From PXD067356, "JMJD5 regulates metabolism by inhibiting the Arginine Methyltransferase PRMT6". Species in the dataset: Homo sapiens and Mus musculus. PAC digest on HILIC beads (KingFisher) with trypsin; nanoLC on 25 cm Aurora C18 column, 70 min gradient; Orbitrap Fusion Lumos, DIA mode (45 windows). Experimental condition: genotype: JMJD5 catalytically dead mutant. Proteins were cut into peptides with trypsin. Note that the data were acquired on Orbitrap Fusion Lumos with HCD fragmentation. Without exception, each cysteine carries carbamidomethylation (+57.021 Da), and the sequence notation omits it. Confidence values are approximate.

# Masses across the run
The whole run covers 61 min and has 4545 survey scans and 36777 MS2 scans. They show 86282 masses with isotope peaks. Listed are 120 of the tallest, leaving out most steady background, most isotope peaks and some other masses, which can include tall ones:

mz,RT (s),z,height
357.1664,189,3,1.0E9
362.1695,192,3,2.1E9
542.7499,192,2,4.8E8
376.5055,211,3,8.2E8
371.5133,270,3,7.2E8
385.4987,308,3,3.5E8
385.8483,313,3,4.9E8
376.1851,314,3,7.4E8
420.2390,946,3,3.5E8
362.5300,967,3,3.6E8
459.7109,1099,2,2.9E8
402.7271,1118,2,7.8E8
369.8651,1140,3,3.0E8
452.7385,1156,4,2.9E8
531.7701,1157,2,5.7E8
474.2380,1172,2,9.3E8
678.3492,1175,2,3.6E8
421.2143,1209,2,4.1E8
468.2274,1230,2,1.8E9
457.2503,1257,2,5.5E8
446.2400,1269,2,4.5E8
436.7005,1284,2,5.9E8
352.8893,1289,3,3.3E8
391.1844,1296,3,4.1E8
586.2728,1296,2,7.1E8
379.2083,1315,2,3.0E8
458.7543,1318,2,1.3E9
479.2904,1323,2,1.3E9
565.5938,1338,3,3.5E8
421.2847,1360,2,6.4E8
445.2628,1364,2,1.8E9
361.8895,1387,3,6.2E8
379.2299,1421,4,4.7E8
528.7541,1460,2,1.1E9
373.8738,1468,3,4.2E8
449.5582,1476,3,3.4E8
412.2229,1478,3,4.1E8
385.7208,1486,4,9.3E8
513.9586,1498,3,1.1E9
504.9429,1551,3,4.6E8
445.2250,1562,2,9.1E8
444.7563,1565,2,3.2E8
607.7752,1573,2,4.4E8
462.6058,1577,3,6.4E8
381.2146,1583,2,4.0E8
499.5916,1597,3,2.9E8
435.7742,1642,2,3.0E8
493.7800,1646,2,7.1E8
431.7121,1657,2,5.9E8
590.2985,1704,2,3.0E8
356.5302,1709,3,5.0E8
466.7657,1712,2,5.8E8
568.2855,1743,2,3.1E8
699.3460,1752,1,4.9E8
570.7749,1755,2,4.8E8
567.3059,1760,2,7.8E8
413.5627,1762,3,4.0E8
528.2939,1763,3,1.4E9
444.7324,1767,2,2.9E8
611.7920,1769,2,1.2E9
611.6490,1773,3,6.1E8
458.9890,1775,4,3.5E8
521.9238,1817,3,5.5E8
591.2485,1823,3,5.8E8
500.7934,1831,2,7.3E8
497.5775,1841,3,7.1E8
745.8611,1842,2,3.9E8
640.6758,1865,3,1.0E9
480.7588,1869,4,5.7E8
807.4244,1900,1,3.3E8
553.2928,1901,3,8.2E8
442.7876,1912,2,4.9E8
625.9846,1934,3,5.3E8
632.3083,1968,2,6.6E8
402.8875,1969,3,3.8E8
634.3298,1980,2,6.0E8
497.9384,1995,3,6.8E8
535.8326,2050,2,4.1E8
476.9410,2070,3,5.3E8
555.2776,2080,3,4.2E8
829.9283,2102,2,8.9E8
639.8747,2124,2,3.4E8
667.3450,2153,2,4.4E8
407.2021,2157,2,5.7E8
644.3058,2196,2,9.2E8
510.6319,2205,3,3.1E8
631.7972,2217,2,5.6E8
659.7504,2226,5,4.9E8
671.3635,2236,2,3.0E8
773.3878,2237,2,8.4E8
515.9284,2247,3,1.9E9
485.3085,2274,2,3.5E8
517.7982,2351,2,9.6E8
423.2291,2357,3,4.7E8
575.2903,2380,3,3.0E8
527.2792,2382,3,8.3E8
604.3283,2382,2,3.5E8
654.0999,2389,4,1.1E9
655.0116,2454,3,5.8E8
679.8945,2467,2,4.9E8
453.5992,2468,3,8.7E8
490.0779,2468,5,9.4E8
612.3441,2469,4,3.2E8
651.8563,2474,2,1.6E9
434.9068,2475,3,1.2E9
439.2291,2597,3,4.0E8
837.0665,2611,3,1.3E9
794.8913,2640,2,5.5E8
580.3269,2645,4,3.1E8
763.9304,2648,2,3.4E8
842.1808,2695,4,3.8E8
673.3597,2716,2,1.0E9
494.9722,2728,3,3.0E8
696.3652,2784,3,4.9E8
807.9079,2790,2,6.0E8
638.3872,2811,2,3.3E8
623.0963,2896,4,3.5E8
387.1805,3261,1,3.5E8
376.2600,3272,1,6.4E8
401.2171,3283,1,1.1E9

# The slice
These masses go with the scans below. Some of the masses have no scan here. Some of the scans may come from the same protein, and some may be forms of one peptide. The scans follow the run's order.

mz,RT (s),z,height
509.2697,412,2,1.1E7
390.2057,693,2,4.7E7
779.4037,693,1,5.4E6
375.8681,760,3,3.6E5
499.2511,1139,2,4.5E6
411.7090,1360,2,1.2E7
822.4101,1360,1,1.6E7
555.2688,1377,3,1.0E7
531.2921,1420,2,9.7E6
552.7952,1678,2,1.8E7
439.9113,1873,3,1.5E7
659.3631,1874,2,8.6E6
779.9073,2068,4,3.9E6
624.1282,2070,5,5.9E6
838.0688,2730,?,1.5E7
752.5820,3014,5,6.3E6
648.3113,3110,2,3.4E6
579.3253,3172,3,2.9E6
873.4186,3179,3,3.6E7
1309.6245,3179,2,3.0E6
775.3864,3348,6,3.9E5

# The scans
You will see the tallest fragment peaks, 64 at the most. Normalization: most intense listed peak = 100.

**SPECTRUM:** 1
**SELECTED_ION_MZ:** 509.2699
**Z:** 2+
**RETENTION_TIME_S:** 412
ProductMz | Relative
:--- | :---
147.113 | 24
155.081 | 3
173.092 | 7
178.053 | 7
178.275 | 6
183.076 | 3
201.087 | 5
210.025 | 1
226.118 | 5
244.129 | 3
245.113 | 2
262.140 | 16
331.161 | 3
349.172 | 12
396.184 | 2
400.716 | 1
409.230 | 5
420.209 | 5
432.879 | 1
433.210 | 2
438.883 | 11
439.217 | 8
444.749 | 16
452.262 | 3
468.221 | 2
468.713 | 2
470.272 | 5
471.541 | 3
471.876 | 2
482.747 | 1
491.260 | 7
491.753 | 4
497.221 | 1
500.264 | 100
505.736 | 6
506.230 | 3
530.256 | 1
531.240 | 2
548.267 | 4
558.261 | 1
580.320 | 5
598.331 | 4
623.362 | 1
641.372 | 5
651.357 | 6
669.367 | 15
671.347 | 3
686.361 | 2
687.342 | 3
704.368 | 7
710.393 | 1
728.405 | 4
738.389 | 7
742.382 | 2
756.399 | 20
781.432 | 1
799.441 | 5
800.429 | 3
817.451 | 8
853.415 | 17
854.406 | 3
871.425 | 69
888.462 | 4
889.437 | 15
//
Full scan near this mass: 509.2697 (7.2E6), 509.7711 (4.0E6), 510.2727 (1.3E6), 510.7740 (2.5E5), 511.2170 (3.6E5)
Interpretation: EALRQASDK, 0.99
Protein: Afadin (AFDN, P55196)
Ion assignments:
  147.113 y1
  262.140 y2
  349.172 y3
  420.209 y4
  548.267 y5
  704.368 y6
  817.451 y7
  409.230 y7²⁺
  444.749 y8²⁺
  201.087 b2
  470.272 b4
  598.331 b5
  669.367 b6
  756.399 b7
  871.425 b8
  244.129 y2-H2O
  245.113 y2-NH3
  331.161 y3-H2O
  530.256 y5-H2O
  531.240 y5-NH3
  686.361 y6-H2O
  687.342 y6-NH3
  799.441 y7-H2O
  800.429 y7-NH3
  400.716 y7-NH3²⁺
  183.076 b2-H2O
  452.262 b4-H2O
  580.320 b5-H2O
  651.357 b6-H2O
  738.389 b7-H2O
  853.415 b8-H2O
  854.406 b8-NH3
  173.092 a2
  641.372 a6
  728.405 a7
  500.264 precursor-H2O²⁺

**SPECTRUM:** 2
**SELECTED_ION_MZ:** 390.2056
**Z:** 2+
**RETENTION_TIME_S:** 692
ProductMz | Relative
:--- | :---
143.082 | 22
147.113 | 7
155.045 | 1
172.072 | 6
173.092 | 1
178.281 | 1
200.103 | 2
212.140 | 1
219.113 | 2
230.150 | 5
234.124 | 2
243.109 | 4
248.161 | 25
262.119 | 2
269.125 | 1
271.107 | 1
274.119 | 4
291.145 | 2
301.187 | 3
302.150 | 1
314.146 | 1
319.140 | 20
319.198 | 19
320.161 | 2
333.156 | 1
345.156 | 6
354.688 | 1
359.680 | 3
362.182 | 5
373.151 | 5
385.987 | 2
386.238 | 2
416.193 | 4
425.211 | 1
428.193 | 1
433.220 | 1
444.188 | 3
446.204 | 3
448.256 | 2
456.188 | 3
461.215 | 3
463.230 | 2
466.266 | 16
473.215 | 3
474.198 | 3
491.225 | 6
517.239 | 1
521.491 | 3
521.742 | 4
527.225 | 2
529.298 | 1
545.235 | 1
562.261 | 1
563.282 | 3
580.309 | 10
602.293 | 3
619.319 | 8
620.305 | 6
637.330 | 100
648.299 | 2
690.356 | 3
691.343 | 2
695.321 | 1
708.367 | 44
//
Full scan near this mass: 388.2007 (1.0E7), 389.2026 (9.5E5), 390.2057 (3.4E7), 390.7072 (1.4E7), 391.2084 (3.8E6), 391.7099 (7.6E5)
Interpretation: AAGNFATK, 0.99
Protein: Afadin (AFDN, P55196)
Ion assignments:
  147.113 y1
  248.161 y2
  319.198 y3
  466.266 y4
  580.309 y5
  637.330 y6
  708.367 y7
  354.688 y7²⁺
  143.082 b2
  200.103 b3
  314.146 b4
  461.215 b5
  230.150 y2-H2O
  301.187 y3-H2O
  448.256 y4-H2O
  563.282 y5-NH3
  619.319 y6-H2O
  620.305 y6-NH3
  690.356 y7-H2O
  691.343 y7-NH3
  444.188 b5-NH3
  433.220 a5
  172.072 int(GN)
  173.092 int(AT)
  219.113 int(FA)
  234.124 int(NF-CO)
  243.109 int(AGN)
  262.119 int(NF)
  302.150 int(FAT-H2O)
  319.140 int(GNF)
  320.161 int(FAT)
  333.156 int(NFA)

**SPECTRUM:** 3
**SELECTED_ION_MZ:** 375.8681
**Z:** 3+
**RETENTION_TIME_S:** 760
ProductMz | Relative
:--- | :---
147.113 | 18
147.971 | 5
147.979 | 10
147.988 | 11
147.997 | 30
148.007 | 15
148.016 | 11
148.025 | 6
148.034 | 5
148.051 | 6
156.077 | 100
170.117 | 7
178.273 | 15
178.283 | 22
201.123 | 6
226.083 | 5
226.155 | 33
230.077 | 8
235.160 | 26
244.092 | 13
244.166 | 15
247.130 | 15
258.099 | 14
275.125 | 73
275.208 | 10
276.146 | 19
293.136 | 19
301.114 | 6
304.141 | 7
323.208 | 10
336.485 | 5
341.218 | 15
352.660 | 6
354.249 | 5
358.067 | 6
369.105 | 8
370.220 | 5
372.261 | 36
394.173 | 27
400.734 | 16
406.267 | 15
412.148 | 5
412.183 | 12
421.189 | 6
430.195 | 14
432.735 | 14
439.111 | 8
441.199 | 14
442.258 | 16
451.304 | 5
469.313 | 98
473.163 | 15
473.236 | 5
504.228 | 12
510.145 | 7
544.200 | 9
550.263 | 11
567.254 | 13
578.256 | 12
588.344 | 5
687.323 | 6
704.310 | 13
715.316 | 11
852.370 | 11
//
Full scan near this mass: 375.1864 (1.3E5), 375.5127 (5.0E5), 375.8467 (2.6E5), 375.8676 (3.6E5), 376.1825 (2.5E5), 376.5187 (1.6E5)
Interpretation: NENDAIPPKK, 0.99
Protein: Afadin (AFDN, P55196)
Ion assignments:
  147.113 y1
  275.208 y2
  372.261 y3
  469.313 y4
  235.160 y4²⁺
  244.092 b2
  473.163 b4
  544.200 b5
  354.249 y3-H2O
  451.304 y4-H2O
  226.083 b2-H2O
  301.114 int(NDA)
  323.208 int(PPK)

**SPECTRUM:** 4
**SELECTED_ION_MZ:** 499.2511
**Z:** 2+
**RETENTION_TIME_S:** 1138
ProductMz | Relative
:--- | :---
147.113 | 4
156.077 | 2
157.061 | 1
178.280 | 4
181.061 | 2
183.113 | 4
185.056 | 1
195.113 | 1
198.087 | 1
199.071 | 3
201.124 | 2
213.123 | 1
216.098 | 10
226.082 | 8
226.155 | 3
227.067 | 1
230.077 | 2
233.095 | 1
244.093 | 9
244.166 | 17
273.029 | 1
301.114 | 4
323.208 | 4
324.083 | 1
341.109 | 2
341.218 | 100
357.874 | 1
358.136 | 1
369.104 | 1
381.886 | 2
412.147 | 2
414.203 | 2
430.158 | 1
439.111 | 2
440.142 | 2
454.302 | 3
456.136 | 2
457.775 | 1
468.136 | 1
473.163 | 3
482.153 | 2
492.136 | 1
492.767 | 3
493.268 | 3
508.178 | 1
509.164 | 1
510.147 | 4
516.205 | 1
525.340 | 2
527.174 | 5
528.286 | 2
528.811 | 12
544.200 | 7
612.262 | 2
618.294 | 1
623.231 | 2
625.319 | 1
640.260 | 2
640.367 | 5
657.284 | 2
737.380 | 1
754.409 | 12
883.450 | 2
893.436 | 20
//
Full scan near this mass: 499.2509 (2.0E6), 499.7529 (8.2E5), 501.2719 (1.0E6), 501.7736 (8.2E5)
Compared with scan 3, this peptide measures about 128.09 Da lighter. Shared peaks include scan 3's b2, b4, b5 and y1. Shifted by that mass: that scan's y3 to 244.166 (y2 here), y4 to 341.218 (y3 here).
Interpretation: NENDAIPPK, 0.99
Protein: Afadin (AFDN, P55196)
Ion assignments:
  147.113 y1
  244.166 y2
  341.218 y3
  454.302 y4
  525.340 y5
  640.367 y6
  754.409 y7
  883.450 y8
  244.093 b2
  358.136 b3
  473.163 b4
  544.200 b5
  657.284 b6
  226.155 y2-H2O
  323.208 y3-H2O
  737.380 y7-NH3
  226.082 b2-H2O
  227.067 b2-NH3
  341.109 b3-NH3
  456.136 b4-NH3
  527.174 b5-NH3
  640.260 b6-NH3
  216.098 a2
  516.205 a5
  195.113 int(PP)
  230.077 int(ND)
  301.114 int(NDA)
  430.158 int(ENDA)

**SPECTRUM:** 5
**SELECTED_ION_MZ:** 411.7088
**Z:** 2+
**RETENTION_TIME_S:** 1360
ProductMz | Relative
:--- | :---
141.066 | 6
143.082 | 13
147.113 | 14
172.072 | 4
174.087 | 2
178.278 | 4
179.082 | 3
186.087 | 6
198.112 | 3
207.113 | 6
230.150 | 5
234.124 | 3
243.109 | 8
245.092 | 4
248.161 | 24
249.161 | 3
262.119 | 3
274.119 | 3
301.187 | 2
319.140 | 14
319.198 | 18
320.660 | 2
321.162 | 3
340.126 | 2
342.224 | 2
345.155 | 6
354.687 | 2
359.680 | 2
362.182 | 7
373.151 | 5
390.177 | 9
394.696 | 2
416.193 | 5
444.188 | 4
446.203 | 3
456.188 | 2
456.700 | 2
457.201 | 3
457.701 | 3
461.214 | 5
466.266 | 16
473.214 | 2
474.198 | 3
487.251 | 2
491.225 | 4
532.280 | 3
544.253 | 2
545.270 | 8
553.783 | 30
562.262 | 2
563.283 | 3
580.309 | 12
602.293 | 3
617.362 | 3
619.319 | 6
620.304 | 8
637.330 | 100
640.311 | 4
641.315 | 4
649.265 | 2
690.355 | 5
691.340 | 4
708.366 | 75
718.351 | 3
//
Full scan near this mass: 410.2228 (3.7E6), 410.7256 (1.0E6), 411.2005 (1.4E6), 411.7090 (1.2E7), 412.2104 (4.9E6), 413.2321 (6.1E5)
Relative to scan 2, the neutral mass is about 43.01 Da heavier. Recurring here: that scan's y1, y2, y3, y4, y5, y6, y7 and y7²⁺. Shifted by that mass: that scan's b2 to 186.087, b3 to 243.109.
Interpretation: [Carbamyl]-AAGNFATK, 0.85
Protein: Afadin (AFDN, P55196)
Ion assignments:
  147.113 y1
  248.161 y2
  319.198 y3
  466.266 y4
  580.309 y5
  637.330 y6
  708.366 y7
  354.687 y7²⁺
  186.087 b2
  243.109 b3
  230.150 y2-H2O
  301.187 y3-H2O
  563.283 y5-NH3
  619.319 y6-H2O
  620.304 y6-NH3
  690.355 y7-H2O
  691.340 y7-NH3
  340.126 b4-NH3
  172.072 int(GN)
  234.124 int(NF-CO)
  262.119 int(NF)
  319.140 int(GNF)
  390.177 int(AGNF)

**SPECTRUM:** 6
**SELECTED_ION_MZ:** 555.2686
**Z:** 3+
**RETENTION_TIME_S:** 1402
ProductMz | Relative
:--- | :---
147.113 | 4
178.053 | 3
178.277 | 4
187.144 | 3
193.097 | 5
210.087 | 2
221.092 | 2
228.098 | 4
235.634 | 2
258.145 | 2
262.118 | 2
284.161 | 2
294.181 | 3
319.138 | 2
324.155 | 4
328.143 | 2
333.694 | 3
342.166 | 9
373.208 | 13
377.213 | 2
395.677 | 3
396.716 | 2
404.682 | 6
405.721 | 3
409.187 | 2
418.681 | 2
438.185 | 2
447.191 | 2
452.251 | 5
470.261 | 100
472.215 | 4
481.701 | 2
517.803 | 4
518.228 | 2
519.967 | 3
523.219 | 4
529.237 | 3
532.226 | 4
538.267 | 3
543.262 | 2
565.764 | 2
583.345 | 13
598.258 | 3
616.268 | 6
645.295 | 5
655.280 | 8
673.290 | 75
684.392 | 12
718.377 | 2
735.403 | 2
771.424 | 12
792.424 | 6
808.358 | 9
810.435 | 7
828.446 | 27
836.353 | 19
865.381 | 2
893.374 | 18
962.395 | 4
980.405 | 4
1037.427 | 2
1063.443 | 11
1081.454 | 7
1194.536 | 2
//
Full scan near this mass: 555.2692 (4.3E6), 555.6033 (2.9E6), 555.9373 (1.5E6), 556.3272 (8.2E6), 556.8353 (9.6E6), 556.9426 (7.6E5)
Interpretation: ERADGSGYGSTLPPEK, 0.99
Protein: Afadin (AFDN, P55196)
Ion assignments:
  147.113 y1
  373.208 y3
  470.261 y4
  235.634 y4²⁺
  583.345 y5
  684.392 y6
  771.424 y7
  828.446 y8
  472.215 b4
  529.237 b5
  616.268 b6
  673.290 b7
  836.353 b8
  418.681 b8²⁺
  893.374 b9
  447.191 b9²⁺
  980.405 b10
  1081.454 b11
  1194.536 b12
  258.145 y2-H2O
  452.251 y4-H2O
  333.694 y6-H2O²⁺
  377.213 y7-H2O²⁺
  810.435 y8-H2O
  405.721 y8-H2O²⁺
  228.098 b4-NH3²⁺
  598.258 b6-H2O
  655.280 b7-H2O
  328.143 b7-H2O²⁺
  438.185 b9-H2O²⁺
  962.395 b10-H2O
  481.701 b10-H2O²⁺
  1063.443 b11-H2O
  532.226 b11-H2O²⁺
  645.295 a7
  808.358 a8
  865.381 a9
  193.097 int(GY-CO)
  221.092 int(GY)
  324.155 int(PPE)

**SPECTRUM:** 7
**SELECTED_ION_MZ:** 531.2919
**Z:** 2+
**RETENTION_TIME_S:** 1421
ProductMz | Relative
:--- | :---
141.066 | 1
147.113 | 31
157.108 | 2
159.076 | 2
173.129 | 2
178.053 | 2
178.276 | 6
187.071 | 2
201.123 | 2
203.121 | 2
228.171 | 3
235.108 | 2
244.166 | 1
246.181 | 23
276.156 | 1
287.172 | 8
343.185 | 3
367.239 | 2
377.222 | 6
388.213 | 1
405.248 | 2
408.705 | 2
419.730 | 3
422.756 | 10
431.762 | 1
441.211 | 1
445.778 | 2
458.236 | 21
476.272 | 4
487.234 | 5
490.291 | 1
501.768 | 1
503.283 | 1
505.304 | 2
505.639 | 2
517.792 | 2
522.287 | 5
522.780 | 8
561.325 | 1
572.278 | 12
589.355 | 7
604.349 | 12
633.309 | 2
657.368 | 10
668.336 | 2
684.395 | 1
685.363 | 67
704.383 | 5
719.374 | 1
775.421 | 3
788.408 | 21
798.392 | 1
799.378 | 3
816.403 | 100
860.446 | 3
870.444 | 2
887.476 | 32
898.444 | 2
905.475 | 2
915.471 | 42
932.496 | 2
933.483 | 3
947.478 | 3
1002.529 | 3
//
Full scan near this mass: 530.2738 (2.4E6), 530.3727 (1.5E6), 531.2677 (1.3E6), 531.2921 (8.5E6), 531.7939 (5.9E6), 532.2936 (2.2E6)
Interpretation: RSVDGGLMVK, 0.99
Protein: Afadin (AFDN, P55196)
Ion assignments:
  147.113 y1
  246.181 y2
  377.222 y3
  604.349 y6
  719.374 y7
  905.475 y9
  458.236 b4
  572.278 b6
  685.363 b7
  343.185 b7²⁺
  816.403 b8
  408.705 b8²⁺
  915.471 b9
  228.171 y2-H2O
  441.211 b4-NH3
  668.336 b7-NH3
  798.392 b8-H2O
  799.378 b8-NH3
  898.444 b9-NH3
  657.368 a7
  788.408 a8
  887.476 a9
  522.287 precursor-H2O²⁺
  522.780 precursor-NH3²⁺

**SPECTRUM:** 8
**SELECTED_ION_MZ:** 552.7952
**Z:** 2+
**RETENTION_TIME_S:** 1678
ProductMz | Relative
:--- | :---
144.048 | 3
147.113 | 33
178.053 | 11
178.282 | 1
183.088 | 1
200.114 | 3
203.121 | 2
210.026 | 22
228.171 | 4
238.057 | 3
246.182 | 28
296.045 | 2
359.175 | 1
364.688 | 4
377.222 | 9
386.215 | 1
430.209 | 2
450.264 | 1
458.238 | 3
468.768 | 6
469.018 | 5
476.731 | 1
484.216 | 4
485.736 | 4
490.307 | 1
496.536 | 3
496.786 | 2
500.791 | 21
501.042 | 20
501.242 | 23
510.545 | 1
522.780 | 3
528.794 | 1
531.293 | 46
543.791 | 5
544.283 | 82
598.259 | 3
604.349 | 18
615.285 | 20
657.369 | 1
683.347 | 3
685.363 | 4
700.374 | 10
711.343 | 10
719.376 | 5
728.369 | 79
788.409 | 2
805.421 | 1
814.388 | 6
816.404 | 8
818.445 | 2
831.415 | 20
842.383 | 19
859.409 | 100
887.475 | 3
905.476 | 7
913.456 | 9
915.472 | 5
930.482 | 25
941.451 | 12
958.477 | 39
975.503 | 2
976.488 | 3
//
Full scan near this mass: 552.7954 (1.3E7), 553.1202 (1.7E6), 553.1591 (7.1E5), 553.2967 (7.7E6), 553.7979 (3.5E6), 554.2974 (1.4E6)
Compared with scan 7, the neutral mass is about 43.01 Da heavier. The peaks in common include scan 7's y1, y2, y3, y6, y7 and y9. Moved by the same mass, divided by the ion's charge: scan 7's b4 to 501.242, b6 to 615.285, b7 to 728.369, b7²⁺ to 364.688, b8 to 859.409.
Interpretation: [Carbamyl]-RSVDGGLMVK, 0.85
Protein: Afadin (AFDN, P55196)
Ion assignments:
  147.113 y1
  246.182 y2
  377.222 y3
  490.307 y4
  604.349 y6
  719.376 y7
  818.445 y8
  905.476 y9
  200.114 b1
  386.215 b3
  501.242 b4
  615.285 b6
  728.369 b7
  364.688 b7²⁺
  859.409 b8
  430.209 b8²⁺
  958.477 b9
  228.171 y2-H2O
  887.475 y9-H2O
  484.216 b4-NH3
  598.259 b6-NH3
  711.343 b7-NH3
  842.383 b8-NH3
  941.451 b9-NH3
  700.374 a7
  831.415 a8
  930.482 a9
  543.791 precursor-H2O²⁺
  544.283 precursor-NH3²⁺
  359.175 int(GGLM)

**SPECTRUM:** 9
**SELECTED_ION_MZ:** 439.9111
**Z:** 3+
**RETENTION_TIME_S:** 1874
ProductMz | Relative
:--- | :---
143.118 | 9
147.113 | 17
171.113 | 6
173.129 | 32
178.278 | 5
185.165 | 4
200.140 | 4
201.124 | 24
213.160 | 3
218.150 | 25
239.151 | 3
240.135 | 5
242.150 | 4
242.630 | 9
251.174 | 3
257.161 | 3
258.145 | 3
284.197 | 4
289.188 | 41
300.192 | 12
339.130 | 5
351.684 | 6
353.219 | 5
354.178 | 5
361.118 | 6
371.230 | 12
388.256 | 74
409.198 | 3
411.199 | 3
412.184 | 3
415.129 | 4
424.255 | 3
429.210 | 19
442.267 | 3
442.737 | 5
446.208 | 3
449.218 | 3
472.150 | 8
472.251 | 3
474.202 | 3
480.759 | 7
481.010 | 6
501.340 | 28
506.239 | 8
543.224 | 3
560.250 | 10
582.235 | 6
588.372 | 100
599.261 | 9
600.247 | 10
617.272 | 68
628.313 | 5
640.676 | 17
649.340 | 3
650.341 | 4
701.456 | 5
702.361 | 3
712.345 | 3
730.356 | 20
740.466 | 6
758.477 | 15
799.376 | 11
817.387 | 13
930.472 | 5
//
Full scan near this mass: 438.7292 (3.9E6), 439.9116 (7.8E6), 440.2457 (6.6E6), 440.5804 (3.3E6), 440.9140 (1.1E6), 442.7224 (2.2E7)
Interpretation: KQN[Deamidated]GMGLSIVAAK, 0.98
Protein: Afadin (AFDN, P55196)
Ion assignments:
  147.113 y1
  218.150 y2
  289.188 y3
  388.256 y4
  501.340 y5
  251.174 y5²⁺
  588.372 y6
  701.456 y7
  758.477 y8
  257.161 b2
  429.210 b4
  560.250 b5
  617.272 b6
  730.356 b7
  817.387 b8
  409.198 b8²⁺
  930.472 b9
  200.140 y2-H2O
  201.124 y2-NH3
  371.230 y4-NH3
  740.466 y8-H2O
  239.151 b2-H2O
  240.135 b2-NH3
  354.178 b3-H2O
  411.199 b4-H2O
  412.184 b4-NH3
  543.224 b5-NH3
  599.261 b6-H2O
  600.247 b6-NH3
  712.345 b7-H2O
  799.376 b8-H2O
  702.361 a7
  143.118 int(GL-CO)
  171.113 int(GL)
  185.165 int(IV-CO)
  213.160 int(IV)
  242.150 int(VAA)
  258.145 int(GLS)
  284.197 int(IVA)
  300.192 int(SIV)
  361.118 int(N[Deamidated]GMG)

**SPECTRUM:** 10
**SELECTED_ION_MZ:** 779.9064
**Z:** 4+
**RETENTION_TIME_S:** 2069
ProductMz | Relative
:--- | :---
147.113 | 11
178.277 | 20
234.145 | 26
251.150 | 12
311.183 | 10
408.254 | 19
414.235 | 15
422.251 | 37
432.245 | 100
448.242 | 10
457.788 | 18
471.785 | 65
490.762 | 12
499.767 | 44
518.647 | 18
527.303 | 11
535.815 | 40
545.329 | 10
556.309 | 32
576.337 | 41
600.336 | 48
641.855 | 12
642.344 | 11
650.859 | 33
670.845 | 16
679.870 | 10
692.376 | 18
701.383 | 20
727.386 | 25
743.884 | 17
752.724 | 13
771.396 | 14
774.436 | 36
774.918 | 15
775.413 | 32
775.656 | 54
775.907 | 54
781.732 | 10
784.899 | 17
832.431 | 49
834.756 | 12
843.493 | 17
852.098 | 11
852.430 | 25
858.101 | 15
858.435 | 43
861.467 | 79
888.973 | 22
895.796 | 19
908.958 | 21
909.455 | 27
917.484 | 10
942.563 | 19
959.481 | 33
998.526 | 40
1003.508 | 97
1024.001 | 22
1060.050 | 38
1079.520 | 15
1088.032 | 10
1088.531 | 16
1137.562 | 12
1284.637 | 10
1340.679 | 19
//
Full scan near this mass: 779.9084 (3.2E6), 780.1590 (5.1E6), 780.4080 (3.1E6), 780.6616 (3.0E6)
Interpretation: GPRHKPGIVQETTFDLGGDIHSGTALPTSK, 0.99
Protein: Afadin (AFDN, P55196)
Ion assignments:
  147.113 y1
  234.145 y2
  432.245 y4
  545.329 y5
  774.436 y8
  861.467 y9
  998.526 y10
  499.767 y10²⁺
  556.309 y11²⁺
  1340.679 y14
  670.845 y14²⁺
  727.386 y15²⁺
  784.899 y16²⁺
  858.435 y17²⁺
  908.958 y18²⁺
  959.481 y19²⁺
  1024.001 y20²⁺
  1088.032 y21²⁺
  1137.562 y22²⁺
  311.183 b3
  448.242 b4
  576.337 b5
  843.493 b8
  422.251 b8²⁺
  942.563 b9
  471.785 b9²⁺
  535.815 b10²⁺
  600.336 b11²⁺
  650.859 b12²⁺
  701.383 b13²⁺
  774.918 b14²⁺
  832.431 b15²⁺
  888.973 b16²⁺
  917.484 b17²⁺
  1003.508 b19²⁺
  1060.050 b20²⁺
  752.724 b21³⁺
  781.732 b22³⁺
  858.101 b25³⁺
  895.796 b26³⁺
  414.235 y4-H2O
  490.762 y10-H2O²⁺
  1079.520 y21-NH3²⁺
  527.303 b10-NH3²⁺
  641.855 b12-H2O²⁺
  692.376 b13-H2O²⁺
  775.413 precursor-H2O⁴⁺
  775.656 precursor-NH3⁴⁺
  251.150 int(IH)
  775.907 precursor-NH3⁴⁺ 13C
  909.455 y18²⁺ 13C
  1088.531 y21²⁺ 13C

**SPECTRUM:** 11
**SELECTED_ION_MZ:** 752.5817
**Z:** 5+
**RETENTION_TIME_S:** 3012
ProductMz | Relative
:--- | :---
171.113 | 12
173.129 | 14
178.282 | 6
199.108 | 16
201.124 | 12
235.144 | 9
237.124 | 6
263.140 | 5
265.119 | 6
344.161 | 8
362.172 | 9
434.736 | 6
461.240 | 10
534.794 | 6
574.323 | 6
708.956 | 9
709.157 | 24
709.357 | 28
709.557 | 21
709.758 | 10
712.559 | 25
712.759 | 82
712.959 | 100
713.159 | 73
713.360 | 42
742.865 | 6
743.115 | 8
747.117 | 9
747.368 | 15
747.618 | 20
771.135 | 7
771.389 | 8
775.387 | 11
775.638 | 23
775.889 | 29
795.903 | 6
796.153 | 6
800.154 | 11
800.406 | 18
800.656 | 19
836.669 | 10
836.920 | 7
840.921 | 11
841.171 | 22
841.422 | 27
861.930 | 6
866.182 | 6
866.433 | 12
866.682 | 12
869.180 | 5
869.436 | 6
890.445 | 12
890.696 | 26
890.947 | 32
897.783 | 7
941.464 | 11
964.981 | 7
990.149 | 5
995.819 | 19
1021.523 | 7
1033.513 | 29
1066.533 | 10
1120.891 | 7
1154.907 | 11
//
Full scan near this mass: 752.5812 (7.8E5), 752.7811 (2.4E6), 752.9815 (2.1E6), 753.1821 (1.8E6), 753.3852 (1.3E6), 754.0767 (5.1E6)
Interpretation: LSPTYVLYMACRYVLSNQYRPDISPTERTHK, 0.90
Protein: Afadin (AFDN, P55196)
Ion assignments:
  434.736 y7²⁺
  534.794 y9²⁺
  964.981 y16²⁺
  1021.523 y17²⁺
  941.464 y23³⁺
  995.819 y24³⁺
  1033.513 y25³⁺
  1066.533 y26³⁺
  1120.891 y27³⁺
  712.559 y29⁵⁺
  201.124 b2
  173.129 a2
  712.759 y29⁵⁺ 13C
  712.959 y29⁵⁺ 13C2
  713.159 y29⁵⁺ 13C3

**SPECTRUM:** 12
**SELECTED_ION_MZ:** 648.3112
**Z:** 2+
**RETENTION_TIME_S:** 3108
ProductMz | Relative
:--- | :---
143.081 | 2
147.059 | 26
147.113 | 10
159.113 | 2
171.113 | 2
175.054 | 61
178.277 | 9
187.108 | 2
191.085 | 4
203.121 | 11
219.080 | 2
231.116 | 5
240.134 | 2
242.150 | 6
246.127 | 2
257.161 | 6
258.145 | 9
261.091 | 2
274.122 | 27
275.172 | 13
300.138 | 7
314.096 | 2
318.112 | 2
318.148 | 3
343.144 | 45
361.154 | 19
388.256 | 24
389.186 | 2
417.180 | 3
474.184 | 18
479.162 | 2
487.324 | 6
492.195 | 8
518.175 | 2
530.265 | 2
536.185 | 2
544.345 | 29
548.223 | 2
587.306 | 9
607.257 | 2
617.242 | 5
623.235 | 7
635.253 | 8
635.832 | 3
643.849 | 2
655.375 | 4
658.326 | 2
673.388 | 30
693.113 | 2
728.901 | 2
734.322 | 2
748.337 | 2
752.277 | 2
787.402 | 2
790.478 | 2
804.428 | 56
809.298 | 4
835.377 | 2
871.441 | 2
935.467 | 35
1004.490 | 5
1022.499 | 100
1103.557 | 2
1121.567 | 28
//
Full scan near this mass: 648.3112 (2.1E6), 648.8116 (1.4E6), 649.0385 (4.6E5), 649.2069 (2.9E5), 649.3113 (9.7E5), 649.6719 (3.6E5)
Interpretation: [Carbamyl]-MVSMMEGVIQK, 0.90
Protein: Afadin (AFDN, P55196)
Ion assignments:
  147.113 y1
  275.172 y2
  388.256 y3
  487.324 y4
  544.345 y5
  673.388 y6
  804.428 y7
  935.467 y8
  1022.499 y9
  1121.567 y10
  175.054 b1
  274.122 b2
  361.154 b3
  492.195 b4
  623.235 b5
  752.277 b6
  809.298 b7
  257.161 y2-H2O
  258.145 y2-NH3
  655.375 y6-H2O
  787.402 y7-NH3
  1004.490 y9-H2O
  1103.557 y10-H2O
  343.144 b3-H2O
  474.184 b4-H2O
  147.059 a1
  246.127 a2
  159.113 int(VS-CO)
  187.108 int(VS)
  191.085 int(SM-CO)
  219.080 int(SM)
  242.150 int(IQ)
  261.091 int(ME)
  300.138 int(VSM-H2O)
  318.112 int(MEG)
  318.148 int(VSM)
  417.180 int(MEGV)
  479.162 int(SMME)

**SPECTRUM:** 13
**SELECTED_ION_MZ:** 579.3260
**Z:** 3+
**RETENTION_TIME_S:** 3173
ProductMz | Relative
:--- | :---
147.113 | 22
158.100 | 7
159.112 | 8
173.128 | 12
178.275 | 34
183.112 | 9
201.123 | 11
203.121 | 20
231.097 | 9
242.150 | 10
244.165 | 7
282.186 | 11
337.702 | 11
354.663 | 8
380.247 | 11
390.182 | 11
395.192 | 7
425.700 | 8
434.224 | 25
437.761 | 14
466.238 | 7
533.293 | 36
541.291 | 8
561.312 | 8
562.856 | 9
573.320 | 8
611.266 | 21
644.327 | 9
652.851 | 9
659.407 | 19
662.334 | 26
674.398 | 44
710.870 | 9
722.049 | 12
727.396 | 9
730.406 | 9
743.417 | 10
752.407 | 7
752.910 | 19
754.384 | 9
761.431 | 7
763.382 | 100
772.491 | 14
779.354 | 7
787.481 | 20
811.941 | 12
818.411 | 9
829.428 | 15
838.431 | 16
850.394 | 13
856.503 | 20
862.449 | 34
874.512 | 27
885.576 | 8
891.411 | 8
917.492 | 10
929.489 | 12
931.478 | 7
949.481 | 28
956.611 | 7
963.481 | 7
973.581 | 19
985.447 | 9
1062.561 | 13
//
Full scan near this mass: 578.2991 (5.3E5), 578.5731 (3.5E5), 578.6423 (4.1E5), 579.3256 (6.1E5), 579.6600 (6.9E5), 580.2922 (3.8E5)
Interpretation: LYRLQLSVTEVGTEK, 0.99
Protein: Afadin (AFDN, P55196)
Ion assignments:
  147.113 y1
  434.224 y4
  533.293 y5
  662.334 y6
  763.382 y7
  862.449 y8
  949.481 y9
  1062.561 y10
  730.406 y13²⁺
  811.941 y14²⁺
  674.398 b5
  337.702 b5²⁺
  787.481 b6
  874.512 b7
  437.761 b7²⁺
  973.581 b8
  644.327 y6-H2O
  931.478 y9-H2O
  466.238 y9-H2O²⁺
  856.503 b7-H2O
  573.320 precursor-H2O³⁺
  173.128 int(LS-CO)
  183.112 int(LS-H2O)
  201.123 int(LS)
  231.097 int(TE)
  242.150 int(LQ)
  561.312 int(YRLQ)

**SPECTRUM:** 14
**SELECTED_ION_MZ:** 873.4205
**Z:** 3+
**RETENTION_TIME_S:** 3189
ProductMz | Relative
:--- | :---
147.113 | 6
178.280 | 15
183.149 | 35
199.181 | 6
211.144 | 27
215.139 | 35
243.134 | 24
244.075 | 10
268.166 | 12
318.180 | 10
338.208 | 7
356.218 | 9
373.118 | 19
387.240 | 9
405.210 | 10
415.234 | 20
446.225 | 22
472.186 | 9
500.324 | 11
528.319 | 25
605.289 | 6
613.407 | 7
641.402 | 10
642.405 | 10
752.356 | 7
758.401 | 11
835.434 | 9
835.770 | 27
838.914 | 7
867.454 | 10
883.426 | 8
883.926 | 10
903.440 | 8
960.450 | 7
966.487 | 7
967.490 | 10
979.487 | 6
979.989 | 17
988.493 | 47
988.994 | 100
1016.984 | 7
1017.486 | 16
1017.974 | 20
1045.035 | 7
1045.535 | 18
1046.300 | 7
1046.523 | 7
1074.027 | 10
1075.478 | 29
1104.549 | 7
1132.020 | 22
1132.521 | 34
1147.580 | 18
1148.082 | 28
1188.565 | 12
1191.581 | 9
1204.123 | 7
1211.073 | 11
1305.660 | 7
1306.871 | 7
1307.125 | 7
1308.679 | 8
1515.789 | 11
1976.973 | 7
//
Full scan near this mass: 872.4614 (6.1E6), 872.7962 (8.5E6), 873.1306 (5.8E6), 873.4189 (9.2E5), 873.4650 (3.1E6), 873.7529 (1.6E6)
Interpretation: EIILDDDECPLQIFREWPSDK, 0.90
Protein: Afadin (AFDN, P55196)
Ion assignments:
  147.113 y1
  446.225 y4
  1305.660 y10
  1515.789 y12
  758.401 y12²⁺
  960.450 y15²⁺
  1017.974 y16²⁺
  1075.478 y17²⁺
  1132.020 y18²⁺
  1188.565 y19²⁺
  243.134 b2
  356.218 b3
  338.208 b3-H2O
  215.139 a2
  1132.521 y18²⁺ 13C
Probably mixed in: IPIGFIPLGETSSLSHTLFAESGNK (3+), giving b2 211.144, y3 318.180, y4 405.210, b5 528.319, y6 605.289, b6 641.402, y7 752.356, y9 966.487

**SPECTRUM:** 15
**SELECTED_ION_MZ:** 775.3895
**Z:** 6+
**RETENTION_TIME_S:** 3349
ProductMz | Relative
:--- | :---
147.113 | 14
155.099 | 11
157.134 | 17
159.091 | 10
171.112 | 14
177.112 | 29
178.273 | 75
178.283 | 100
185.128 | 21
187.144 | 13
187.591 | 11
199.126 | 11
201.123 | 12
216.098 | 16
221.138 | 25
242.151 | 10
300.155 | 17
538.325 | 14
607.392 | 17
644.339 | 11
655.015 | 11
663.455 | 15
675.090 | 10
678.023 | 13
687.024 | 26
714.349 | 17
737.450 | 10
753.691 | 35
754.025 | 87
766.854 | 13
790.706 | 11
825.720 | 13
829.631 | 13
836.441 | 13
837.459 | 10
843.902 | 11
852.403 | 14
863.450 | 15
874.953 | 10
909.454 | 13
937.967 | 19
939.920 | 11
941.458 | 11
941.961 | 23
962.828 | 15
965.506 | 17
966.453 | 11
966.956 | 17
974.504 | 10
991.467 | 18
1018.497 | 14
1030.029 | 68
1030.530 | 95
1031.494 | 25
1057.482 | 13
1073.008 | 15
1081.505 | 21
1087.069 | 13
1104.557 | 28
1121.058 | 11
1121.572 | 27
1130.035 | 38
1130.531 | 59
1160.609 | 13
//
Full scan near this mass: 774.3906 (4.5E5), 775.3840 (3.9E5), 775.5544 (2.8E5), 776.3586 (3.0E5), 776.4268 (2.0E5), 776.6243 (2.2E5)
Interpretation: LADIIHHWNANRLDLFEISQPTEDLEFHGVMRFYFQDK selected as M+2, 0.85
Protein: Afadin (AFDN, P55196)
Ion assignments:
  147.113 y1
  714.349 y11²⁺
  852.403 y13²⁺
  966.453 y15²⁺
  1081.505 y17²⁺
  1130.035 y18²⁺
  753.691 y18³⁺
  185.128 b2
  300.155 b3
  965.506 b16²⁺
  1030.029 b17²⁺
  687.024 b17³⁺
  1121.572 b19-NH3²⁺
  157.134 a2
  159.091 immonium W
  754.025 y18³⁺ 13C
  966.956 y15²⁺ 13C
  1030.530 b17²⁺ 13C
  1130.531 y18²⁺ 13C

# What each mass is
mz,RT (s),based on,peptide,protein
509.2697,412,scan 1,EALRQASDK,AFDN
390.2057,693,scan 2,AAGNFATK,AFDN
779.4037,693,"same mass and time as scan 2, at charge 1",AAGNFATK,AFDN
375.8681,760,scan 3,NENDAIPPKK,AFDN
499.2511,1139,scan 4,NENDAIPPK,AFDN
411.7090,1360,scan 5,[Carbamyl]-AAGNFATK,AFDN
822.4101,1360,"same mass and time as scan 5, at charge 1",[Carbamyl]-AAGNFATK,AFDN
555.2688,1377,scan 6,ERADGSGYGSTLPPEK,AFDN
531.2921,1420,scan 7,RSVDGGLMVK,AFDN
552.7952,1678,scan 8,[Carbamyl]-RSVDGGLMVK,AFDN
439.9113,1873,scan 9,KQN[Deamidated]GMGLSIVAAK,AFDN
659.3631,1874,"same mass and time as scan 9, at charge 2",KQN[Deamidated]GMGLSIVAAK,AFDN
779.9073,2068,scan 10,GPRHKPGIVQETTFDLGGDIHSGTALPTSK,AFDN
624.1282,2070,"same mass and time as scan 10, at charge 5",GPRHKPGIVQETTFDLGGDIHSGTALPTSK,AFDN
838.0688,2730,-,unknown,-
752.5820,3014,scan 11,LSPTYVLYMACRYVLSNQYRPDISPTERTHK,AFDN
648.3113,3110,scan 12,[Carbamyl]-MVSMMEGVIQK,AFDN
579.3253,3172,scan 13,LYRLQLSVTEVGTEK,AFDN
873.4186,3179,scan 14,EIILDDDECPLQIFREWPSDK,AFDN
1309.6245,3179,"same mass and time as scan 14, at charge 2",EIILDDDECPLQIFREWPSDK,AFDN
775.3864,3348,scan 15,LADIIHHWNANRLDLFEISQPTEDLEFHGVMRFYFQDK selected as M+2,AFDN

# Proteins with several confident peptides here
- Scans 1, 2, 3, 4, 5, 6, 7, 8, 9, 10, 11, 12, 13, 14 and 15: 13 peptides of Afadin (AFDN, P55196). These scans cover residues 13-58, 130-139, 175-183, 316-336, 368-383, 418-432, 511-550, 632-662, 670-680 and 1014-1026 of its 1824 residues.